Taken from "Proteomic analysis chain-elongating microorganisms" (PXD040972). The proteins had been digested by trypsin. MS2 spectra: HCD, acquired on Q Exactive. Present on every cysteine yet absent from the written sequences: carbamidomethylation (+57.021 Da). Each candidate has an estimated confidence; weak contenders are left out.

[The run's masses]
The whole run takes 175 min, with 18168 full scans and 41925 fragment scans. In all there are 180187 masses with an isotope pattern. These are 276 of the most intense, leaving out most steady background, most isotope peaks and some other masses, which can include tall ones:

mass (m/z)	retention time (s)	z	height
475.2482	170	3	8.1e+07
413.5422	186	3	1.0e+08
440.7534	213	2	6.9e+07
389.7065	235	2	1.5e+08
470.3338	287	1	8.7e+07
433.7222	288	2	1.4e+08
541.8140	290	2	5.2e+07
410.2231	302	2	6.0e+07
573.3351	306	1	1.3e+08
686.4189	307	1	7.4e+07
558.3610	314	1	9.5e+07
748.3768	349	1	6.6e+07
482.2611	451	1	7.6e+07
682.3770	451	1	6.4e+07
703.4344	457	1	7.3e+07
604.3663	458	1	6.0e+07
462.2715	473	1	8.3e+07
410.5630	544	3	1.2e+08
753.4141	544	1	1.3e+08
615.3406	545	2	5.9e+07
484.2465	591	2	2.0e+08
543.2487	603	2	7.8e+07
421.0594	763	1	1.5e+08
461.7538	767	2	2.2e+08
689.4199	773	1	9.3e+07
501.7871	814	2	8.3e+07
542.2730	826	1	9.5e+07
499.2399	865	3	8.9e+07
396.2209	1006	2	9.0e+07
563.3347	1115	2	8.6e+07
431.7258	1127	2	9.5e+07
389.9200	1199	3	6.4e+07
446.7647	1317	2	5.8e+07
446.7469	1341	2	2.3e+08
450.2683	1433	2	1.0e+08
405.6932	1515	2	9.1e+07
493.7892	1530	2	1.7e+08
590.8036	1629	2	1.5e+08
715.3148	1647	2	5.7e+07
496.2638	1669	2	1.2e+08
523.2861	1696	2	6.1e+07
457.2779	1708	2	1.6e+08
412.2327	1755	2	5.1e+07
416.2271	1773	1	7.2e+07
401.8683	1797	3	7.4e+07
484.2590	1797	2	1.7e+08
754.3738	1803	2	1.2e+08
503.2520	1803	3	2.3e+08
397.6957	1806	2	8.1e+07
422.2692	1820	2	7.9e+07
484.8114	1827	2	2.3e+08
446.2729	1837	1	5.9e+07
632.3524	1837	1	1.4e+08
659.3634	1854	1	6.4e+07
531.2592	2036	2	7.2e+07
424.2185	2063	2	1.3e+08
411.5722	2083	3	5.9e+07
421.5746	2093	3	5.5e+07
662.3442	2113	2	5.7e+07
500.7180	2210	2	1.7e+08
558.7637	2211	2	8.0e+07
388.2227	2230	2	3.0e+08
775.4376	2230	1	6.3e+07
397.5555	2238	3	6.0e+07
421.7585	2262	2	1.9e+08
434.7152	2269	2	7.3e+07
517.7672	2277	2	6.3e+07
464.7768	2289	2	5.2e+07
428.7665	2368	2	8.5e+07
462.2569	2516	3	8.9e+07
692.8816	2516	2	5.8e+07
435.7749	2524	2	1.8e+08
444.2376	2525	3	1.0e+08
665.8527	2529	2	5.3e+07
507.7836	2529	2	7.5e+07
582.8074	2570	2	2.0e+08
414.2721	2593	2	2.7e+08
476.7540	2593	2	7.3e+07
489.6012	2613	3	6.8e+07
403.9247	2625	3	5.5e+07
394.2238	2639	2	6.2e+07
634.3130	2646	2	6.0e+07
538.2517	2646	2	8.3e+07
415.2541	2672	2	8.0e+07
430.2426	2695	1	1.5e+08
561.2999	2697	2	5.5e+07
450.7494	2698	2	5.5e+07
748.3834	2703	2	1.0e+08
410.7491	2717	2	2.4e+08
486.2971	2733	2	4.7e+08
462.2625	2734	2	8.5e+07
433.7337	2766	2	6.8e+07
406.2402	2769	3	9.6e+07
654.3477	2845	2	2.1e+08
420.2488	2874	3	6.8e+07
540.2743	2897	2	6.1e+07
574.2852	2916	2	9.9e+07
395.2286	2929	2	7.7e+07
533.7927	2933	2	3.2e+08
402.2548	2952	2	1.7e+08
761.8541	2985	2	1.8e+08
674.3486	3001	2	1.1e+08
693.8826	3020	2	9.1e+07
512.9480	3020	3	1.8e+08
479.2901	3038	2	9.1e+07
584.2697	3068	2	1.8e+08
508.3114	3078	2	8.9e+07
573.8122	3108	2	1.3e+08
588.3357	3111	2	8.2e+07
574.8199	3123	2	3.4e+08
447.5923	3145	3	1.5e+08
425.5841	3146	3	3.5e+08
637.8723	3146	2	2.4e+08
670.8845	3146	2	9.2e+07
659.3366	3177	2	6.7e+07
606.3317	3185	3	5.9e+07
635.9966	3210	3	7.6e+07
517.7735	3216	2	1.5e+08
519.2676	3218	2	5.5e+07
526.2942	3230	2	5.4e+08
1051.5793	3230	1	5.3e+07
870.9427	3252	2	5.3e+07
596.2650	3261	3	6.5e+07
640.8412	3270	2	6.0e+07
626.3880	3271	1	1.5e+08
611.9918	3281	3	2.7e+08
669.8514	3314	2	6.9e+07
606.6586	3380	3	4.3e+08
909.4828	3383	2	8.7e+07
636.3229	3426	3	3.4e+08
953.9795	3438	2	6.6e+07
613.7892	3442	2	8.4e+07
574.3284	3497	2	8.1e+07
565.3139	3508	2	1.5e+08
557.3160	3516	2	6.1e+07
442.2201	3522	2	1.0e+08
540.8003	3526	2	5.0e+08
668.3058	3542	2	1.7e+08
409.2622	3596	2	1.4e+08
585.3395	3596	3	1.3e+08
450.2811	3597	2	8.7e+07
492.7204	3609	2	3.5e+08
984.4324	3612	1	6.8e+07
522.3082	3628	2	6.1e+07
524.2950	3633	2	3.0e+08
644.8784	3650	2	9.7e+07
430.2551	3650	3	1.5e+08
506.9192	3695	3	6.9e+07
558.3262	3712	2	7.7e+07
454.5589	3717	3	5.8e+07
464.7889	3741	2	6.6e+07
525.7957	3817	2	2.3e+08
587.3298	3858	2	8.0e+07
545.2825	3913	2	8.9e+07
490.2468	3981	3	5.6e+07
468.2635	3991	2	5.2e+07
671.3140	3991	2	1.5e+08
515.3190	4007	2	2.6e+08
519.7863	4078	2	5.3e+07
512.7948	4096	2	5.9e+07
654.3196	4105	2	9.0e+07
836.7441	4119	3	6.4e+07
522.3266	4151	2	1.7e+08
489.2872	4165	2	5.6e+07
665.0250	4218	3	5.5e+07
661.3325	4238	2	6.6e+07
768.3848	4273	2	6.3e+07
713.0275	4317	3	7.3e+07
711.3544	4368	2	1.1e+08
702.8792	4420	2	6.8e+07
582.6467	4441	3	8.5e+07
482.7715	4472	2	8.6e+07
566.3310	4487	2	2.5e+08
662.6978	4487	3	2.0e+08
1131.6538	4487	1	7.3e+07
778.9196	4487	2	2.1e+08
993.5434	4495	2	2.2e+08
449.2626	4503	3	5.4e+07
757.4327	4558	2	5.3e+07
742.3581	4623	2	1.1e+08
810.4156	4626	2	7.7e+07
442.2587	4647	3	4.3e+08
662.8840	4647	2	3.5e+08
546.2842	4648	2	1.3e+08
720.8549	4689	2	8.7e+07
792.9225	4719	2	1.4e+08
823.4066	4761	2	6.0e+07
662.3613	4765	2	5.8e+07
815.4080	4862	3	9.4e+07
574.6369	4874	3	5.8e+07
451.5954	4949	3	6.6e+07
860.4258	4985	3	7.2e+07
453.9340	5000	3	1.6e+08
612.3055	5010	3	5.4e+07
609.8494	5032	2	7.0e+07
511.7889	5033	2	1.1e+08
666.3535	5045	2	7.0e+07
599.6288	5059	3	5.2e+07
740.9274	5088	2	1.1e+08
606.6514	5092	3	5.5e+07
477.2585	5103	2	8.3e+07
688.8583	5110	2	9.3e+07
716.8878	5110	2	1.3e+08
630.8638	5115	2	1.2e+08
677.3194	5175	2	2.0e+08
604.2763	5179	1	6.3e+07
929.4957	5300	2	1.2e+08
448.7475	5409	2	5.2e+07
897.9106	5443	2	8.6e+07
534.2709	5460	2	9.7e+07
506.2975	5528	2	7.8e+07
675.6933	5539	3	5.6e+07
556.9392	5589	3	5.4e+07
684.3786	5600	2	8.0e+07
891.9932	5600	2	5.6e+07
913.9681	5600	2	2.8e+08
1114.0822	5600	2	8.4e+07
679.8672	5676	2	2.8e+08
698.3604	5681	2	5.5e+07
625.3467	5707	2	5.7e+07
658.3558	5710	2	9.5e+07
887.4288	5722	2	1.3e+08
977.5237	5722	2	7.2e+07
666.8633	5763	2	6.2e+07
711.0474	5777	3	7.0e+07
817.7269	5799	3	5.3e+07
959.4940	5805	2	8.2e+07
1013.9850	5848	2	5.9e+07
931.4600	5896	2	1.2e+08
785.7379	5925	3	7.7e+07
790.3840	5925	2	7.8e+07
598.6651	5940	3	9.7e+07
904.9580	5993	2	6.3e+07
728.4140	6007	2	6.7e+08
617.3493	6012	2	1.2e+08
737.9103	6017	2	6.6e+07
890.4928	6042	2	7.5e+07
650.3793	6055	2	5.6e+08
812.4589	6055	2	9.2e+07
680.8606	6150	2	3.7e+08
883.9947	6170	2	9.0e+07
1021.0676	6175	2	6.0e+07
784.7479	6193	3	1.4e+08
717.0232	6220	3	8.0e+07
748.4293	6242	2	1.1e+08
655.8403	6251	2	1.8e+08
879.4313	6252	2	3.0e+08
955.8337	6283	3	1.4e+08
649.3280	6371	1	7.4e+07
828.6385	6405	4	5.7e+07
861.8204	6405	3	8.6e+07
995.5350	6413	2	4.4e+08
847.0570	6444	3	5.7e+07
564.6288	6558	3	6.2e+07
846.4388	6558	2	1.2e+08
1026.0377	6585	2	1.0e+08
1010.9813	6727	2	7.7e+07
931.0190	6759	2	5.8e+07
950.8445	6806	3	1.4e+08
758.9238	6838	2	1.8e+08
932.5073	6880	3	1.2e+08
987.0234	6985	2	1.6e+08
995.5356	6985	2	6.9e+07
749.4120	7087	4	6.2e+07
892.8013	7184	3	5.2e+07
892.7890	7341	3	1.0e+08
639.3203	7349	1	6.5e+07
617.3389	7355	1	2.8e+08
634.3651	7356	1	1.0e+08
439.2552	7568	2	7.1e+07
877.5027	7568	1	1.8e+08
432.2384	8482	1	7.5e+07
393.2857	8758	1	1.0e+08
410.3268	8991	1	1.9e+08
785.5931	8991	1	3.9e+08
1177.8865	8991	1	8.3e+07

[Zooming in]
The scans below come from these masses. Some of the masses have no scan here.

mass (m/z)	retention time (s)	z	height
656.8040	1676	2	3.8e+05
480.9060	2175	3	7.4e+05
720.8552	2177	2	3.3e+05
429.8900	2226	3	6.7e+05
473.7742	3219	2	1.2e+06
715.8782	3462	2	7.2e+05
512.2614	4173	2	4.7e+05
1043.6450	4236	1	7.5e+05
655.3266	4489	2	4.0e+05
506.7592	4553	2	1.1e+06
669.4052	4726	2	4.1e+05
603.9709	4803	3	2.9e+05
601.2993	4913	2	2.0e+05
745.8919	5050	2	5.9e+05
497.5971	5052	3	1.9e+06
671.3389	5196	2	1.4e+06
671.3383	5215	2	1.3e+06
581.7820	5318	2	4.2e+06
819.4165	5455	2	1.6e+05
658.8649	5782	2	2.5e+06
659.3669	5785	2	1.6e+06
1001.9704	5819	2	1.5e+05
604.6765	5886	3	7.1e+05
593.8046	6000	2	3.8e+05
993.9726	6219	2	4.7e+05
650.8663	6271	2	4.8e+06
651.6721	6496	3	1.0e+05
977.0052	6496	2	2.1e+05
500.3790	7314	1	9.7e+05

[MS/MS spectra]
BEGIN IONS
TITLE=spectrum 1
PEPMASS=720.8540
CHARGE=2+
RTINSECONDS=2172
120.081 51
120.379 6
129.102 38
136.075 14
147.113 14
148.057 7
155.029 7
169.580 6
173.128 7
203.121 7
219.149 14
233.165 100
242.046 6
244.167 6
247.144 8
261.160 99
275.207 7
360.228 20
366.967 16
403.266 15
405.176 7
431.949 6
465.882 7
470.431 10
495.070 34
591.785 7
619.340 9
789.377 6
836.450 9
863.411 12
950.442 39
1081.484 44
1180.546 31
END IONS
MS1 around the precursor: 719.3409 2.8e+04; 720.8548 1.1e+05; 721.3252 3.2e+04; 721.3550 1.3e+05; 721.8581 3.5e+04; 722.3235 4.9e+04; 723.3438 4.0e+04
Fragment matches: 120.081 imm(F) | 129.102 y1-H2O | 147.113 y1 | 219.149 int(FV-CO) | 233.165 a2 | 247.144 int(FV) | 261.160 b2 | 275.207 y2 | 360.228 b3 | 403.266 y4 | 619.340 y6 | 863.411 y8 | 950.442 y9 | 1081.484 y10 | 1180.546 y11
ID: IFVMSEDSEGAKK (confident, 99%)

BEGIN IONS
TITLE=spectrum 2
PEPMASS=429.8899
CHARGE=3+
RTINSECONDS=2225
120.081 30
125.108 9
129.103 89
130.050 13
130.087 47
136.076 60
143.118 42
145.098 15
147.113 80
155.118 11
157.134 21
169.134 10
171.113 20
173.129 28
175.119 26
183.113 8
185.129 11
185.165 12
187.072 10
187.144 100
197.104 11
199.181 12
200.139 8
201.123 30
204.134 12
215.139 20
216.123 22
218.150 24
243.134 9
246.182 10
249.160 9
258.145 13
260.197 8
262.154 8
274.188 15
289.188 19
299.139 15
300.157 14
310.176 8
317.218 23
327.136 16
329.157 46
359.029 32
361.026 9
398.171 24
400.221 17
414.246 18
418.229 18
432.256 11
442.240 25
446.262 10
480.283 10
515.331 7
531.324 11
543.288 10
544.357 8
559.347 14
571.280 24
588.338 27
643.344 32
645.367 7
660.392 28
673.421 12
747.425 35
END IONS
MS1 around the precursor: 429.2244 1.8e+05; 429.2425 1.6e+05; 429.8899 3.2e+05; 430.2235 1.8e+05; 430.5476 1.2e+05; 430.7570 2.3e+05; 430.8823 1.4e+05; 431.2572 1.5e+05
Fragment matches: 129.103 y1-H2O | 130.087 y1-NH3 | 145.098 y3(2+) | 147.113 y1 | 197.104 b2-NH3 | 200.139 y2-H2O | 201.123 y2-NH3 | 218.150 y2 | 289.188 y3 | 300.157 int(EGL) | 329.157 b3 | 400.221 y4-H2O | 414.246 a4 | 418.229 y4 | 442.240 b4 | 543.288 a5 | 571.280 b5 | 588.338 y6
ID: GRDLEEGLEAAK (confident, 99%)

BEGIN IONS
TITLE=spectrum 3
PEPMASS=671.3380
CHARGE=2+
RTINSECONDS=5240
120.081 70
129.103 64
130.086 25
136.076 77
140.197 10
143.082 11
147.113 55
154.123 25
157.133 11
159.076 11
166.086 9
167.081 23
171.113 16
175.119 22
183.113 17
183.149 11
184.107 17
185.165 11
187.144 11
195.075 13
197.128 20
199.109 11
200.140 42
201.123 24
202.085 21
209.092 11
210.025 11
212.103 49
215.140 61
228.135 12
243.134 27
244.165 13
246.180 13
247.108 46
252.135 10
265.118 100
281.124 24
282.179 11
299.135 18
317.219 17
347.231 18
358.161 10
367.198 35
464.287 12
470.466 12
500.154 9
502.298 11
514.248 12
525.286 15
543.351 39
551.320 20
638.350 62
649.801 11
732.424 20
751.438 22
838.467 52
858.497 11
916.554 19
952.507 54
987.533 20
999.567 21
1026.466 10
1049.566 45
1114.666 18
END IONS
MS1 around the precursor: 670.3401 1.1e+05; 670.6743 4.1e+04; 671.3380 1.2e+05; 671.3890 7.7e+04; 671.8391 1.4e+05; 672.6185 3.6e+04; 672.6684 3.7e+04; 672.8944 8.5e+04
Fragment matches: 120.081 imm(F) | 129.103 y1-H2O | 130.086 y1-NH3 | 136.076 imm(Y) | 147.113 y1 | 265.118 a2 | 281.124 int(PNS-H2O) | 299.135 int(PNS) | 317.219 y3 | 464.287 y4 | 525.286 y10(2+) | 551.320 y5 | 638.350 y6 | 751.438 y7 | 838.467 y8 | 952.507 y9 | 1049.566 y10
ID: EYPNSLSSFGLK (confident, 99%)

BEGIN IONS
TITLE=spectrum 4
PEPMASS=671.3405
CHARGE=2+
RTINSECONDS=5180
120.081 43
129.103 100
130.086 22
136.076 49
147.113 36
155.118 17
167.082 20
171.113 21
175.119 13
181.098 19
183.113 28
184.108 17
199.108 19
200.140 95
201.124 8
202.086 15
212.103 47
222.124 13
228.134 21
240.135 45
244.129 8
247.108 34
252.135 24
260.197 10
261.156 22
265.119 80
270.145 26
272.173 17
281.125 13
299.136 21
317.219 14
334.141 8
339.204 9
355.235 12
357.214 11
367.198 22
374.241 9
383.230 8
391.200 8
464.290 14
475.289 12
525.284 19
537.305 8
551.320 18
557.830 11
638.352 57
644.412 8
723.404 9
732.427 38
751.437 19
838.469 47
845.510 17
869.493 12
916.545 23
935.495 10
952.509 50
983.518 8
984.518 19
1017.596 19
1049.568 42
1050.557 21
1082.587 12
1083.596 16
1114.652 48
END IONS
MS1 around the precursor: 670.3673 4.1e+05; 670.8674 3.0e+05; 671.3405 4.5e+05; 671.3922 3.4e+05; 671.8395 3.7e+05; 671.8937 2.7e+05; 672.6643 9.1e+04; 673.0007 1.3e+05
Same precursor as scan 3. Shared peaks include that scan's y4, y5, y6, y7, y8, y9, y10 and y10(2+).
Fragment matches: 120.081 imm(F) | 129.103 y1-H2O | 130.086 y1-NH3 | 136.076 imm(Y) | 147.113 y1 | 260.197 y2 | 265.119 a2 | 281.125 int(PNS-H2O) | 299.136 int(PNS) | 317.219 y3 | 464.290 y4 | 525.284 y10(2+) | 551.320 y5 | 638.352 y6 | 751.437 y7 | 838.469 y8 | 952.509 y9 | 1049.568 y10
ID: EYPNSLSSFGLK (confident, 99%)

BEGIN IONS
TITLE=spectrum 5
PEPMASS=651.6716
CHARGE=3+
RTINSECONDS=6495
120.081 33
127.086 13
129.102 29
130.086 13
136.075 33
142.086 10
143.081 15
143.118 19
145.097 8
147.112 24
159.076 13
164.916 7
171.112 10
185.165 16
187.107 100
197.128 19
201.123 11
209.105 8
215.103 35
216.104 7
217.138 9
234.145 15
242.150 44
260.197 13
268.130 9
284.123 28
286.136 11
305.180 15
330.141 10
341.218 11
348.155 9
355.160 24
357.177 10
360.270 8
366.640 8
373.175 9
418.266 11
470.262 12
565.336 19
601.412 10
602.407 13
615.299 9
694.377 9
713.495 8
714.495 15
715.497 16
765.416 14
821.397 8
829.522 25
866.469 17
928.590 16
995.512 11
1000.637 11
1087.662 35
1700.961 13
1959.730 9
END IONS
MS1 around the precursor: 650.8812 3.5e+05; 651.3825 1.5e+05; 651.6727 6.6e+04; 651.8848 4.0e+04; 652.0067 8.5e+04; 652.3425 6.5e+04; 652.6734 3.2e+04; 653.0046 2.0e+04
Fragment matches: 120.081 imm(F) | 129.102 y1-H2O | 130.086 y1-NH3 | 143.081 b2 | 147.112 y1 | 201.123 y4-NH3(2+) | 234.145 y2 | 242.150 b3 | 305.180 y3 | 341.218 int(AVIG) | 348.155 int(AEF) | 418.266 y4 | 565.336 y5 | 694.377 y6 | 765.416 y7 | 866.469 y8 | 995.512 y9
ID: AAVIGSGMTGLETAEFLASK (confident, 99%)

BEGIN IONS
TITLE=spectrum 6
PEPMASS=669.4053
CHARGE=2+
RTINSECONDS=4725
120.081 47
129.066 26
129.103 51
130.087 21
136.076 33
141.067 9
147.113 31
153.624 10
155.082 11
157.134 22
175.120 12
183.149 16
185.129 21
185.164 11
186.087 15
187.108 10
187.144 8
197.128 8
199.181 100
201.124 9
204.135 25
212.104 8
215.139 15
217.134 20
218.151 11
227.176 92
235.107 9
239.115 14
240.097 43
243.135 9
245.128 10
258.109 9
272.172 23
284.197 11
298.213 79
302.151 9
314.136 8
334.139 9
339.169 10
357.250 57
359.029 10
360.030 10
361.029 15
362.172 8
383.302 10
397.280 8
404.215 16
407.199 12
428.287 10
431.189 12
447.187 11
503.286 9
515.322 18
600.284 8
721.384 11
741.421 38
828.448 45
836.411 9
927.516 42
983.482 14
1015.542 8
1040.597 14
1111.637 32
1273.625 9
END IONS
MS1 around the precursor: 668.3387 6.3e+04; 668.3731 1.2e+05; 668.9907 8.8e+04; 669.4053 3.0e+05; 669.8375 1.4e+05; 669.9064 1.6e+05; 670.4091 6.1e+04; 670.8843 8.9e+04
Fragment matches: 129.103 y1-H2O | 130.087 y1-NH3 | 147.113 y1 | 157.134 int(IA-CO) | 185.129 int(IA) | 187.108 int(VS) | 199.181 a2 | 227.176 b2 | 284.197 int(AIV) | 298.213 b3 | 314.136 int(SPE) | 357.250 y3 | 397.280 int(IAIV) | 428.287 y4 | 515.322 y5 | 741.421 y7 | 828.448 y8 | 927.516 y9 | 1040.597 y10 | 1111.637 y11
ID: LIAIVSPESAPIK (confident, 99%)

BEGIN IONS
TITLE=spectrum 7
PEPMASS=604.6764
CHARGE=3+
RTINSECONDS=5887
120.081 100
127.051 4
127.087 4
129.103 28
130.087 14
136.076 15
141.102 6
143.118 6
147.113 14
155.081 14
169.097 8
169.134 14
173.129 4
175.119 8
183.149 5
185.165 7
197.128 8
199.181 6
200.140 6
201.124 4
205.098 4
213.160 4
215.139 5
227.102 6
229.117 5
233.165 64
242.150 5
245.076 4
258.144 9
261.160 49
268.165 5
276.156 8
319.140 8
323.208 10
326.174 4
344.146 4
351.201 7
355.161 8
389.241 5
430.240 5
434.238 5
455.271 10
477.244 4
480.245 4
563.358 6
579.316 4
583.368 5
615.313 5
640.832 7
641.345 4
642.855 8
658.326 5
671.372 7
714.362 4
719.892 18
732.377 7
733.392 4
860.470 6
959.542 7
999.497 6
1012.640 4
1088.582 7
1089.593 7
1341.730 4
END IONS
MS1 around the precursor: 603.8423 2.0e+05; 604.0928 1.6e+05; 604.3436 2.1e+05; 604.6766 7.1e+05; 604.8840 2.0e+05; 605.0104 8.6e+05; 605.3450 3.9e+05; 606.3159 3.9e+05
Fragment matches: 120.081 imm(F) | 127.087 int(PG-CO) | 129.103 y1-H2O | 130.087 y1-NH3 | 147.113 y1 | 155.081 int(PG) | 169.134 int(PV-CO) | 185.165 int(VL-CO) | 197.128 int(PV) | 201.124 int(VE-CO) | 213.160 int(VL) | 229.117 int(VE) | 233.165 a2 | 245.076 int(ED) | 258.144 y2-H2O | 261.160 b2 | 268.165 int(IPG) | 276.156 y2 | 326.174 int(PVE) | 344.146 int(EDV) | 351.201 int(PGPV) | 389.241 y3 | 480.245 int(PGPVE) | 579.316 int(PGPVEV) | 642.855 y11(2+) | 671.372 y12(2+) | 714.362 y6-H2O | 719.892 y13(2+) | 732.377 y6 | 860.470 y7 | 959.542 y8 | 1088.582 y9 | 1089.593 y9 13C | 1341.730 y12
ID: LFIPGPVEVKEDVLEK (confident, 99%)

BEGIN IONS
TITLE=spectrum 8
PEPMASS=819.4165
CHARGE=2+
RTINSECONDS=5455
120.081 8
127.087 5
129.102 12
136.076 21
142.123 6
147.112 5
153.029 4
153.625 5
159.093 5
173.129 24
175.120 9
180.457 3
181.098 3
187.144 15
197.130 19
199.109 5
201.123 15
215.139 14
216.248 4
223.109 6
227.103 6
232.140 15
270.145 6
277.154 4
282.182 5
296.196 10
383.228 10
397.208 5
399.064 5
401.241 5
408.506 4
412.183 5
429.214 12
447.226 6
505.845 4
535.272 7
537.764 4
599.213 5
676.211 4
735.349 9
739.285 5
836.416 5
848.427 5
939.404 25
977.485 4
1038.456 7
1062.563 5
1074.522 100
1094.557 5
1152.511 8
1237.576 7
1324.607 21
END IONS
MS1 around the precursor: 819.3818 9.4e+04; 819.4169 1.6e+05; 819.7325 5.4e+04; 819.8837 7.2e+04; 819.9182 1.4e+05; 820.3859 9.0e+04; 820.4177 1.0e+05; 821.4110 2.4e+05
Fragment matches: 136.076 imm(Y) | 173.129 int(TV-CO) | 175.120 y1 | 187.144 a2 | 197.130 b2-H2O | 199.109 int(PE-CO) | 201.123 int(TV) | 215.139 b2 | 227.103 int(PE) | 296.196 b3-H2O | 383.228 b4-H2O | 401.241 b4 | 447.226 int(VSYP) | 535.272 y4 | 537.764 y9(2+) | 735.349 y6 | 848.427 y7 | 977.485 y8 | 1074.522 y9 | 1237.576 y10 | 1324.607 y11
ID: LTVSYPEIAEMQTR (confident, 99%)

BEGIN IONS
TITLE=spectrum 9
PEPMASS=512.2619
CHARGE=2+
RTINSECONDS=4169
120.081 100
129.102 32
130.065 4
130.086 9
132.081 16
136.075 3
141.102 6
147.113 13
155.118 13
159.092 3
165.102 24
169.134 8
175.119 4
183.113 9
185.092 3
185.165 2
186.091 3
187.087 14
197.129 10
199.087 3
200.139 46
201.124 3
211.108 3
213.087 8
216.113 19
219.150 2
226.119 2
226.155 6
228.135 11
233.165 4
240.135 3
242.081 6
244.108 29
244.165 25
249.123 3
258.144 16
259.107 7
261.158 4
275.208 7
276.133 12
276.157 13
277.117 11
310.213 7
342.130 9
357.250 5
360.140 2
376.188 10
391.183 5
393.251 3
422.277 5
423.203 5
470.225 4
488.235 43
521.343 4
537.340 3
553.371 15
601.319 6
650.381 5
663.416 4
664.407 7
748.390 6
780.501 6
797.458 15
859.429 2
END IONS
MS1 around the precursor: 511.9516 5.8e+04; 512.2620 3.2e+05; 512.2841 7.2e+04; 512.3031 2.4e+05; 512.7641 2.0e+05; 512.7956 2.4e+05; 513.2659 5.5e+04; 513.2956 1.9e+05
Fragment matches: 120.081 imm(F) | 129.102 y1-H2O | 130.086 y1-NH3 | 147.113 y1 | 258.144 y2-H2O | 259.107 b2-NH3 | 276.133 b2 | 276.157 y2 | 342.130 int(PDE) | 391.183 y3 | 423.203 b3 | 470.225 y4-H2O | 488.235 y4 | 601.319 y5 | 748.390 y6
ID: FQFIPDEK (confident, 98%)

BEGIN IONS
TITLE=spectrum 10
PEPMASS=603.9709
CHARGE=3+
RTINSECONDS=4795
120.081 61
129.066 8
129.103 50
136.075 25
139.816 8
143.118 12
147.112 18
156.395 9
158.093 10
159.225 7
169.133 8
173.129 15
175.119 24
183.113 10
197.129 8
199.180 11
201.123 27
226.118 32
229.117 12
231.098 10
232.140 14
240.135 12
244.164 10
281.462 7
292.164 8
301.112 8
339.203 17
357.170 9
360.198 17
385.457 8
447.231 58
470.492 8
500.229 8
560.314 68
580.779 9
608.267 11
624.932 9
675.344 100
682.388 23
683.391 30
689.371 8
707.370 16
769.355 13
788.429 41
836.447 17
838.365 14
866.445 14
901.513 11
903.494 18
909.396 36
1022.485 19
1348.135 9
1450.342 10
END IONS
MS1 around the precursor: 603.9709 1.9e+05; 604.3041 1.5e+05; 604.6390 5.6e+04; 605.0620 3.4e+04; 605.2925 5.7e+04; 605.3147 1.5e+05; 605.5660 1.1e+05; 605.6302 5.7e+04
Fragment matches: 136.075 imm(Y) | 158.093 y1-NH3 | 173.129 int(LS-CO) | 175.119 y1 | 183.113 int(LS-H2O) | 201.123 int(LS) | 229.117 int(LD) | 231.098 int(TE) | 232.140 y2 | 292.164 b2 | 360.198 y3 | 447.231 y4 | 560.314 y5 | 608.267 b5 | 675.344 y6 | 788.429 y7 | 838.365 b7 | 901.513 y8 | 909.396 b8 | 1022.485 b9
ID: KYSNN[+0.9840]TEALLDLSQGR (tentative, 55%); else KYSN[+0.9840]NTEALLDLSQGR (tentative, 45%)
The peaks do not settle the modification site.

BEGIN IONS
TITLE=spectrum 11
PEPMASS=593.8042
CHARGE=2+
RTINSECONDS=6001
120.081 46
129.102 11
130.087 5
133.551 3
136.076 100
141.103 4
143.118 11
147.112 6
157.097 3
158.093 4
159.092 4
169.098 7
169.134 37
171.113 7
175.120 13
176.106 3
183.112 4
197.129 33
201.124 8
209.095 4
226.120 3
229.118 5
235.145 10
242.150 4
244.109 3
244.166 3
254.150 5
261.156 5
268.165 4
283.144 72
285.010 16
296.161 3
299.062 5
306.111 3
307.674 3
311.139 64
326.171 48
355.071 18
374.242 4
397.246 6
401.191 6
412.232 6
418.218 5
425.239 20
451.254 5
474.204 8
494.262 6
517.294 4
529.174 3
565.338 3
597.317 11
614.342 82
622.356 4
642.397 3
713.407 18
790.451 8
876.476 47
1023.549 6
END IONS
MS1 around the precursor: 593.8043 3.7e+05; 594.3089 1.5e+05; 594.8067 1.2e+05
Fragment matches: 120.081 imm(F) | 129.102 int(VG-CO) | 136.076 imm(Y) | 157.097 int(VG) | 158.093 y1-NH3 | 159.092 imm(W) | 169.134 int(VP-CO) | 175.120 y1 | 197.129 int(VP) | 244.109 int(GW) | 254.150 int(PVG) | 283.144 a2 | 307.674 y5(2+) | 311.139 b2 | 401.191 y3-NH3 | 418.218 y3 | 474.204 b3 | 517.294 y4 | 597.317 y5-NH3 | 614.342 y5 | 713.407 y6 | 876.476 y7 | 1023.549 y8
ID: YFYVPVGWR (confident, 99%)

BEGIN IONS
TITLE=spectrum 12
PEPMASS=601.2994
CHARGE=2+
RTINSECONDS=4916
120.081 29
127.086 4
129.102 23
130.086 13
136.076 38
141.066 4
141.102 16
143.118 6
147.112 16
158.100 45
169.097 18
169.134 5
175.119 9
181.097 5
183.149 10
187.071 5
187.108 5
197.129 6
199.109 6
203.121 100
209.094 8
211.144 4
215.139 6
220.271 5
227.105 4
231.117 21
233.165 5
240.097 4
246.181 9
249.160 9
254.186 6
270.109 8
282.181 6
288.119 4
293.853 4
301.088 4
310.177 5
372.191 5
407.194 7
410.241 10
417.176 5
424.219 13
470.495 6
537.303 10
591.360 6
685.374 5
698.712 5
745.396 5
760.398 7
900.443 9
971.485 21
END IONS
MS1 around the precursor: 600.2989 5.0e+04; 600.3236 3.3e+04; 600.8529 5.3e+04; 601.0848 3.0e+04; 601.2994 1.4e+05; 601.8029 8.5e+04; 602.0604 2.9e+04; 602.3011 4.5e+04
Fragment matches: 120.081 imm(F) | 129.102 y1-H2O | 130.086 y1-NH3 | 136.076 imm(Y) | 147.112 y1 | 203.121 a2 | 231.117 b2 | 270.109 int(ASE-H2O) | 288.119 int(ASE) | 310.177 y2 | 407.194 y3-NH3 | 424.219 y3 | 537.303 y4 | 900.443 y7 | 971.485 y8
ID: MVASEFLNYK (confident, 99%)

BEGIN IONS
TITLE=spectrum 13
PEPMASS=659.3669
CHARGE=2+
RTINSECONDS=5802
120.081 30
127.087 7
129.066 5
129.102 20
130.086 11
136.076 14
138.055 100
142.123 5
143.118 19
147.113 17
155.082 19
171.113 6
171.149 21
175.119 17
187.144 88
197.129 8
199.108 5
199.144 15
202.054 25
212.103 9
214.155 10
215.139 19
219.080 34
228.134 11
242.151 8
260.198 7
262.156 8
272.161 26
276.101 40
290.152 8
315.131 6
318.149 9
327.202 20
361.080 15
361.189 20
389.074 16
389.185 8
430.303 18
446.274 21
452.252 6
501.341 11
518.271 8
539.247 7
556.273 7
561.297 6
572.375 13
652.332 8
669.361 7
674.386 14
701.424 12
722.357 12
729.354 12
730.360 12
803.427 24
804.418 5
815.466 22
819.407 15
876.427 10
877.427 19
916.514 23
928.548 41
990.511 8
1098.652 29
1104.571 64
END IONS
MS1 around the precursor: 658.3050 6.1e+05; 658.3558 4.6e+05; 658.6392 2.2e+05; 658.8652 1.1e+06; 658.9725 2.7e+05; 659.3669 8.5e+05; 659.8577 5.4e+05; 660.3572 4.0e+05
Fragment matches: 129.102 y1-H2O | 130.086 y1-NH3 | 147.113 y1 | 155.082 b2-CH4SO | 212.103 b3-CH4SO | 219.080 b2 | 242.151 int(AGL) | 260.198 y2 | 276.101 b3 | 315.131 int(NEA) | 318.149 int(M[+15.9949]GI) | 361.189 a4 | 389.185 b4 | 430.303 y4 | 501.341 y5 | 572.375 y6 | 701.424 y7 | 815.466 y8 | 928.548 y9 | 1098.652 y11
ID: AM[+15.9949]GILNEAAGLIK at M+1 (confident, 99%)

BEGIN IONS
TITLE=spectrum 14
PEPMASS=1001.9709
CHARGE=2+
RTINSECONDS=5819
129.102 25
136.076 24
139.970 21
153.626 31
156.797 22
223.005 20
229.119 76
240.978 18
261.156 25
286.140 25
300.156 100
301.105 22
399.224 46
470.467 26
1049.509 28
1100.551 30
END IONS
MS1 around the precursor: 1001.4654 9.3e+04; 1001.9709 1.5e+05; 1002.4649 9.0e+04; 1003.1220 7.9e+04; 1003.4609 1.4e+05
Fragment matches: 129.102 y1-H2O | 136.076 imm(Y) | 229.119 b2 | 261.156 y2 | 286.140 int(DAV) | 300.156 b3 | 399.224 b4 | 1100.551 y9
ID: LDAVICDDPVAM[+15.9949]YYVNK at M+1 (fairly confident, 90%)

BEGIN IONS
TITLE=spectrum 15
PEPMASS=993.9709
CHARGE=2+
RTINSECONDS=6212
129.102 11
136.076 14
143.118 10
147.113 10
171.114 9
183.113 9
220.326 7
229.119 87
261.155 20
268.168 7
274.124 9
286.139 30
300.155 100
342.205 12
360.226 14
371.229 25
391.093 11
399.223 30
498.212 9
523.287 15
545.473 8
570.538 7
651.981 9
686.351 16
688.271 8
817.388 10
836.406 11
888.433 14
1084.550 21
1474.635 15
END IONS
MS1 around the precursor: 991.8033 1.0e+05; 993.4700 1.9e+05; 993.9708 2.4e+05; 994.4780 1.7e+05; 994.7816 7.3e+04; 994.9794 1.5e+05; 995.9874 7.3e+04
Fragment matches: 129.102 y1-H2O | 136.076 imm(Y) | 143.118 int(AV-CO) | 147.113 y1 | 171.114 int(AV) | 229.119 b2 | 261.155 y2 | 268.168 int(PVA) | 274.124 int(IC) | 286.139 int(DAV) | 300.155 b3 | 360.226 y3 | 371.229 a4 | 391.093 int(CDD) | 399.223 b4 | 523.287 y4 | 686.351 y5 | 817.388 y6 | 888.433 y7 | 1084.550 y9 | 1474.635 y12
ID: LDAVICDDPVAMYYVNK at M+1 (confident, 99%)

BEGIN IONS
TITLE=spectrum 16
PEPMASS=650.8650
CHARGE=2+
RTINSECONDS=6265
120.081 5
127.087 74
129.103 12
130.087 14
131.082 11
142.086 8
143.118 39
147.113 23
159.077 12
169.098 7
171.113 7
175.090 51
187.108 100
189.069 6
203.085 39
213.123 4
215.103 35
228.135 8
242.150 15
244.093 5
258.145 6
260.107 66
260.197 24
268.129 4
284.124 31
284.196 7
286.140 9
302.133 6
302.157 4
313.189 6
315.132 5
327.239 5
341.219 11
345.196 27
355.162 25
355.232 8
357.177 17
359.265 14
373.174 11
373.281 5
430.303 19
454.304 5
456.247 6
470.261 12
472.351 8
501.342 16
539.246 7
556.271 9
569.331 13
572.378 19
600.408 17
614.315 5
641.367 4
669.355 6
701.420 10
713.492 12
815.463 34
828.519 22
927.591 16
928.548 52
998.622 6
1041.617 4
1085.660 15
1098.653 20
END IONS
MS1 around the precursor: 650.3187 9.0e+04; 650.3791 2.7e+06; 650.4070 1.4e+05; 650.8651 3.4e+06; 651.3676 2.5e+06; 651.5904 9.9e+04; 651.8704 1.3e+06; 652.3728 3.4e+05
Fragment matches: 129.103 y1-H2O | 130.087 y1-NH3 | 147.113 y1 | 175.090 a2 | 203.085 b2 | 242.150 int(AGL) | 260.107 b3 | 260.197 y2 | 284.196 int(GIL) | 313.189 int(AAGL) | 315.132 int(NEA) | 341.219 int(ILN) | 355.232 int(AGLI) | 357.177 int(LNE) | 373.281 y3 | 430.303 y4 | 470.261 int(ILNE) | 501.342 y5 | 572.378 y6 | 701.420 y7 | 815.463 y8 | 928.548 y9 | 1098.653 y11
ID: AMGILNEAAGLIK (confident, 99%)
Probable second peptide in the scan: DVSAVDLGAIVIK, charge 2, m/z 650.38; its peaks: 215.103 b2 | 302.133 b3 | 359.265 y3 | 373.174 b4 | 472.351 y4 | 600.408 y6 | 713.492 y7 | 828.519 y8 | 927.591 y9 | 998.622 y10 | 1085.660 y11

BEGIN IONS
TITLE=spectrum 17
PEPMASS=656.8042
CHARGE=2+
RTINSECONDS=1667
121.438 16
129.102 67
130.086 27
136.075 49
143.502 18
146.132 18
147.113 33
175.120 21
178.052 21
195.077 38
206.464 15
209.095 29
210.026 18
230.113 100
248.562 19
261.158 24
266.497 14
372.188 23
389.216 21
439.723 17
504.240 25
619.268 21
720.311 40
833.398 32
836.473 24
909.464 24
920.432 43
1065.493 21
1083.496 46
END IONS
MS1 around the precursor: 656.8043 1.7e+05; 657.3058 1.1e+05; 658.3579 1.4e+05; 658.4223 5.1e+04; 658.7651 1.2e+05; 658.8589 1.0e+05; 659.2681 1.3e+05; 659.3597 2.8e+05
Fragment matches: 129.102 y1-H2O | 130.086 y1-NH3 | 136.075 imm(Y) | 147.113 y1 | 230.113 b2 | 261.158 y2 | 372.188 y3-NH3 | 389.216 y3 | 504.240 y4 | 619.268 y5 | 720.311 y6 | 833.398 y7 | 920.432 y8 | 1065.493 y9-H2O | 1083.496 y9
ID: TQYSLTDDQNK (confident, 99%)

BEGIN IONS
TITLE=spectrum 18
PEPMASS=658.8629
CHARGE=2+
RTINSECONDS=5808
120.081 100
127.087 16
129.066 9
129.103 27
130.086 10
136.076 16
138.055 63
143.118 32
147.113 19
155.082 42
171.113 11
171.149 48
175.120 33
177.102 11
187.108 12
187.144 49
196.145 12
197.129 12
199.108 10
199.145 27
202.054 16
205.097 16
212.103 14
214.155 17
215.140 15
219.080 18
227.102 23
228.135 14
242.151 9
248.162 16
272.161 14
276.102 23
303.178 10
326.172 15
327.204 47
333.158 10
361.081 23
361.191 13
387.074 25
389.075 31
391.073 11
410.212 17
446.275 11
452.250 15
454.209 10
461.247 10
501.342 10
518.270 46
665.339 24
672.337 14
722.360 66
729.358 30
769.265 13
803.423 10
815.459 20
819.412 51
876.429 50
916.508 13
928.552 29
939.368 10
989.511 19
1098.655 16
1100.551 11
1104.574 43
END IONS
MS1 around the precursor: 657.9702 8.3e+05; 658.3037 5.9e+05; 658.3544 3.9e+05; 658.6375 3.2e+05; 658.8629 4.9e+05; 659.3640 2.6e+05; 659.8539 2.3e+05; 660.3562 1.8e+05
Fragment matches: 120.081 imm(F) | 129.103 y1-H2O | 130.086 y1-NH3 | 136.076 imm(Y) | 147.113 y1 | 171.149 a2 | 199.145 b2 | 248.162 y2 | 327.204 b3 | 452.250 y4 | 672.337 y6 | 729.358 y7 | 876.429 y8 | 989.511 y9 | 1100.551 y10-NH3
ID: VVQIFGGYGFTK at M+1 (fairly confident, 90%)

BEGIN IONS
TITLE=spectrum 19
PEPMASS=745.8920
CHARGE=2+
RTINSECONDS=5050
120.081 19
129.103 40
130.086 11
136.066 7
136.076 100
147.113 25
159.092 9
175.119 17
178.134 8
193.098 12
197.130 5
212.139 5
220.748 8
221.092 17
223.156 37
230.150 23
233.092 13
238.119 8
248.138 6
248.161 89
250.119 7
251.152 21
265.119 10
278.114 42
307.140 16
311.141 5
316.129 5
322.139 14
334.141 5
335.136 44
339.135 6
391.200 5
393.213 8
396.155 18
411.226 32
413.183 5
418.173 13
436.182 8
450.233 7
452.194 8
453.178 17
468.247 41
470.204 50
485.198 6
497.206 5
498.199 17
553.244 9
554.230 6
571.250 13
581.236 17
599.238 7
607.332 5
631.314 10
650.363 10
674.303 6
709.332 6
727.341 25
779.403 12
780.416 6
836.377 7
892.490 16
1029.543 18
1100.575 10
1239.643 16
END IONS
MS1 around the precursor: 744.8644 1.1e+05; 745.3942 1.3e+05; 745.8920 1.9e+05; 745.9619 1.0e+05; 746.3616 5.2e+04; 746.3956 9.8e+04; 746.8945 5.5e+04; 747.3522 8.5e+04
Fragment matches: 120.081 imm(F) | 136.076 imm(Y) | 175.119 y1 | 250.119 a2 | 278.114 b2 | 391.200 b3 | 607.332 y11(2+) | 650.363 y6 | 779.403 y7 | 892.490 y8 | 1029.543 y9 | 1100.575 y10
ID: YNLAHIESGAIFR (confident, 99%)

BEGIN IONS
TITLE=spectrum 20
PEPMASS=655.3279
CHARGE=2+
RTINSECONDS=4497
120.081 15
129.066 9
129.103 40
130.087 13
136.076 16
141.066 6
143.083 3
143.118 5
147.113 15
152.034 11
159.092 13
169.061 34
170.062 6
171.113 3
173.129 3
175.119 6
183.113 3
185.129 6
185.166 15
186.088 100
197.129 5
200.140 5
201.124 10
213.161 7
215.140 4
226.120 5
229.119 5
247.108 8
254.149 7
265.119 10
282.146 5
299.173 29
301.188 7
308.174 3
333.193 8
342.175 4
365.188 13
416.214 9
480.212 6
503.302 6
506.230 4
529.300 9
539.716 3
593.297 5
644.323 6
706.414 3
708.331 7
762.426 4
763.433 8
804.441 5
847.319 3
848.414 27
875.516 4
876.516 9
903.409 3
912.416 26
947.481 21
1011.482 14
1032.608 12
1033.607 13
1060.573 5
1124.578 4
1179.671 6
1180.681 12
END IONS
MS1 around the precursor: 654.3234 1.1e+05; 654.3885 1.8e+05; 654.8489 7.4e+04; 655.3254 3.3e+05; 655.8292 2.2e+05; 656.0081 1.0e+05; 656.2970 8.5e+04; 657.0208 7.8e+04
Fragment matches: 120.081 imm(F) | 129.103 y1-H2O | 130.087 y1-NH3 | 147.113 y1 | 169.061 b2-NH3 | 185.166 int(IV-CO) | 186.088 b2 | 200.140 y2-H2O | 201.124 y2-NH3 | 213.161 int(IV) | 229.119 int(DI) | 282.146 b3-NH3 | 299.173 b3 | 301.188 y3-CH4SO | 365.188 y3 | 416.214 y4-CH4SO | 480.212 y4 | 529.300 y5-CH4SO | 593.297 y5 | 644.323 y6-CH4SO | 708.331 y6 | 848.414 y8-CH4SO | 912.416 y8 | 947.481 y9-CH4SO | 1011.482 y9 | 1060.573 y10-CH4SO | 1124.578 y10
ID: GQIVGFDIDM[+15.9949]AK (confident, 99%)

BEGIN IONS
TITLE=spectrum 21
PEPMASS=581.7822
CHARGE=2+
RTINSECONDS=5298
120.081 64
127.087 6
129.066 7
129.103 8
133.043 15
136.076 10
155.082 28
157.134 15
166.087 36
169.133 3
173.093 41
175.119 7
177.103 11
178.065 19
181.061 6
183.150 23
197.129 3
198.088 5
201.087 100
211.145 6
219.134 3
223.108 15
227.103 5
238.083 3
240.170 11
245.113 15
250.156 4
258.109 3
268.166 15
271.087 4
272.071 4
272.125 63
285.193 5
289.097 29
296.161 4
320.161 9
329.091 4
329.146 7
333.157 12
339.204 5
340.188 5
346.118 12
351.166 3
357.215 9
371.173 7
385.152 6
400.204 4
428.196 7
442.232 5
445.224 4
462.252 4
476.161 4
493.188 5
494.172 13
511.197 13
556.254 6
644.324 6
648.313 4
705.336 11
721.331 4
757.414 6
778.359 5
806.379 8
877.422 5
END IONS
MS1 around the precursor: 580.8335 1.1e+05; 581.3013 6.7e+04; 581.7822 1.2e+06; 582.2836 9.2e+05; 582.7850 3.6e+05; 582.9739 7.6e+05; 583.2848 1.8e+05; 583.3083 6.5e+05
Fragment matches: no ion series assigned
ID: not identified

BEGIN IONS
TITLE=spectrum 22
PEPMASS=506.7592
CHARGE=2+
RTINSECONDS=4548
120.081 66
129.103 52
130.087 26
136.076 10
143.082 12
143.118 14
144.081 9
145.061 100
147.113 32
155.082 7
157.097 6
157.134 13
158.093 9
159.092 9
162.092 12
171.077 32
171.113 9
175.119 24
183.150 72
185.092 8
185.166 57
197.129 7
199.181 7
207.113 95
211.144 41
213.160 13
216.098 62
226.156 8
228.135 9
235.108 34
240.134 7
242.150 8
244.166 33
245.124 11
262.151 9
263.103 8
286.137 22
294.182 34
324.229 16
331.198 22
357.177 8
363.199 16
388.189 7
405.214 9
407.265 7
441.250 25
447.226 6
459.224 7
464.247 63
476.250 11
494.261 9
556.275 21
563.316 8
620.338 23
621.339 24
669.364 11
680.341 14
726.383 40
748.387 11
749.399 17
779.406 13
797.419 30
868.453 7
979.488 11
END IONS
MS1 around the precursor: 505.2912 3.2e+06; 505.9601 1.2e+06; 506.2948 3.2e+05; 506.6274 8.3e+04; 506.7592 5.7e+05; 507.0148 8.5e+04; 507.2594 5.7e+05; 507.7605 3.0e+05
Fragment matches: 120.081 imm(F) | 129.103 y1-H2O | 130.087 y1-NH3 | 145.061 b2 | 147.113 y1 | 216.098 b3 | 242.150 int(AGI) | 294.182 y2 | 357.177 int(AGID) | 441.250 y3 | 556.275 y4 | 669.364 y5 | 726.383 y6 | 779.406 y7-H2O | 797.419 y7 | 868.453 y8
ID: SGAAGIDFFK (confident, 99%)
Probable second peptide in the scan: IVPILTEGAGVTTSR, charge 3, m/z 505.29; its peaks: 175.119 y1 | 213.160 b2 | 262.151 y2 | 363.199 y3 | 464.247 y4 | 563.316 y5 | 620.338 y6

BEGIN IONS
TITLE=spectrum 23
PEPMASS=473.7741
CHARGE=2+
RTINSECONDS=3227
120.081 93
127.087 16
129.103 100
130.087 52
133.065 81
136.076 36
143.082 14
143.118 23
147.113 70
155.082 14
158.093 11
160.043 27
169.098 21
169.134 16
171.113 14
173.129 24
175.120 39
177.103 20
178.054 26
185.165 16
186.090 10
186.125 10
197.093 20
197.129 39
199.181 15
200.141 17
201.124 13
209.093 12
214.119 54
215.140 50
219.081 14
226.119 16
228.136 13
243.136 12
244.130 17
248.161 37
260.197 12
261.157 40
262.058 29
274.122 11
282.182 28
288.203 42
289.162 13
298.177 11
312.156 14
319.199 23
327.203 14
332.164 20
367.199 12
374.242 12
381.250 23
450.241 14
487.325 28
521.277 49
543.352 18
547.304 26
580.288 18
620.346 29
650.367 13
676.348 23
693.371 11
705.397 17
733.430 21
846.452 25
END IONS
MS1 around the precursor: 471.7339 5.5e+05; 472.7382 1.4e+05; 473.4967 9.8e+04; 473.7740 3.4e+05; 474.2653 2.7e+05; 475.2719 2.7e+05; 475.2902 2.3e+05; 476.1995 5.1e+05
Fragment matches: 129.103 y1-H2O | 130.087 y1-NH3 | 147.113 y1 | 186.125 a2 | 197.093 b2-NH3 | 214.119 b2 | 248.161 y2 | 274.122 int(AMA) | 319.199 y3 | 327.203 b3 | 450.241 y4 | 521.277 y5 | 620.346 y6 | 733.430 y7
ID: VNLVAMATK (confident, 99%)

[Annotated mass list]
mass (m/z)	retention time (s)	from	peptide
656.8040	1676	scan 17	TQYSLTDDQNK
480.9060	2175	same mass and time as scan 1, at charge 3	IFVMSEDSEGAKK
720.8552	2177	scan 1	IFVMSEDSEGAKK
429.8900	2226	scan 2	GRDLEEGLEAAK
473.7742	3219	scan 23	VNLVAMATK
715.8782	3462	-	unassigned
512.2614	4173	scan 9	FQFIPDEK
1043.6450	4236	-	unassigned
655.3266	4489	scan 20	GQIVGFDIDM[+15.9949]AK
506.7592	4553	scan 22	SGAAGIDFFK
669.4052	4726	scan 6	LIAIVSPESAPIK
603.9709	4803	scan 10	KYSNN[+0.9840]TEALLDLSQGR (site uncertain)
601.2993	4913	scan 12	MVASEFLNYK
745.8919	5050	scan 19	YNLAHIESGAIFR
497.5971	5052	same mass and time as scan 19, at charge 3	YNLAHIESGAIFR
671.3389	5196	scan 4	EYPNSLSSFGLK
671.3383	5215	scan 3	EYPNSLSSFGLK
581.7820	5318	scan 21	unassigned
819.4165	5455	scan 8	LTVSYPEIAEMQTR
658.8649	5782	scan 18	VVQIFGGYGFTK at M+1
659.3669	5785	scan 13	AM[+15.9949]GILNEAAGLIK at M+1
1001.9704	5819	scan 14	LDAVICDDPVAM[+15.9949]YYVNK at M+1
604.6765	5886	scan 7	LFIPGPVEVKEDVLEK
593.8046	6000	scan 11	YFYVPVGWR
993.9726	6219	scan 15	LDAVICDDPVAMYYVNK at M+1
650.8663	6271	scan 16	AMGILNEAAGLIK
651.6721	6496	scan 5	AAVIGSGMTGLETAEFLASK
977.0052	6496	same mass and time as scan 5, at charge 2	AAVIGSGMTGLETAEFLASK
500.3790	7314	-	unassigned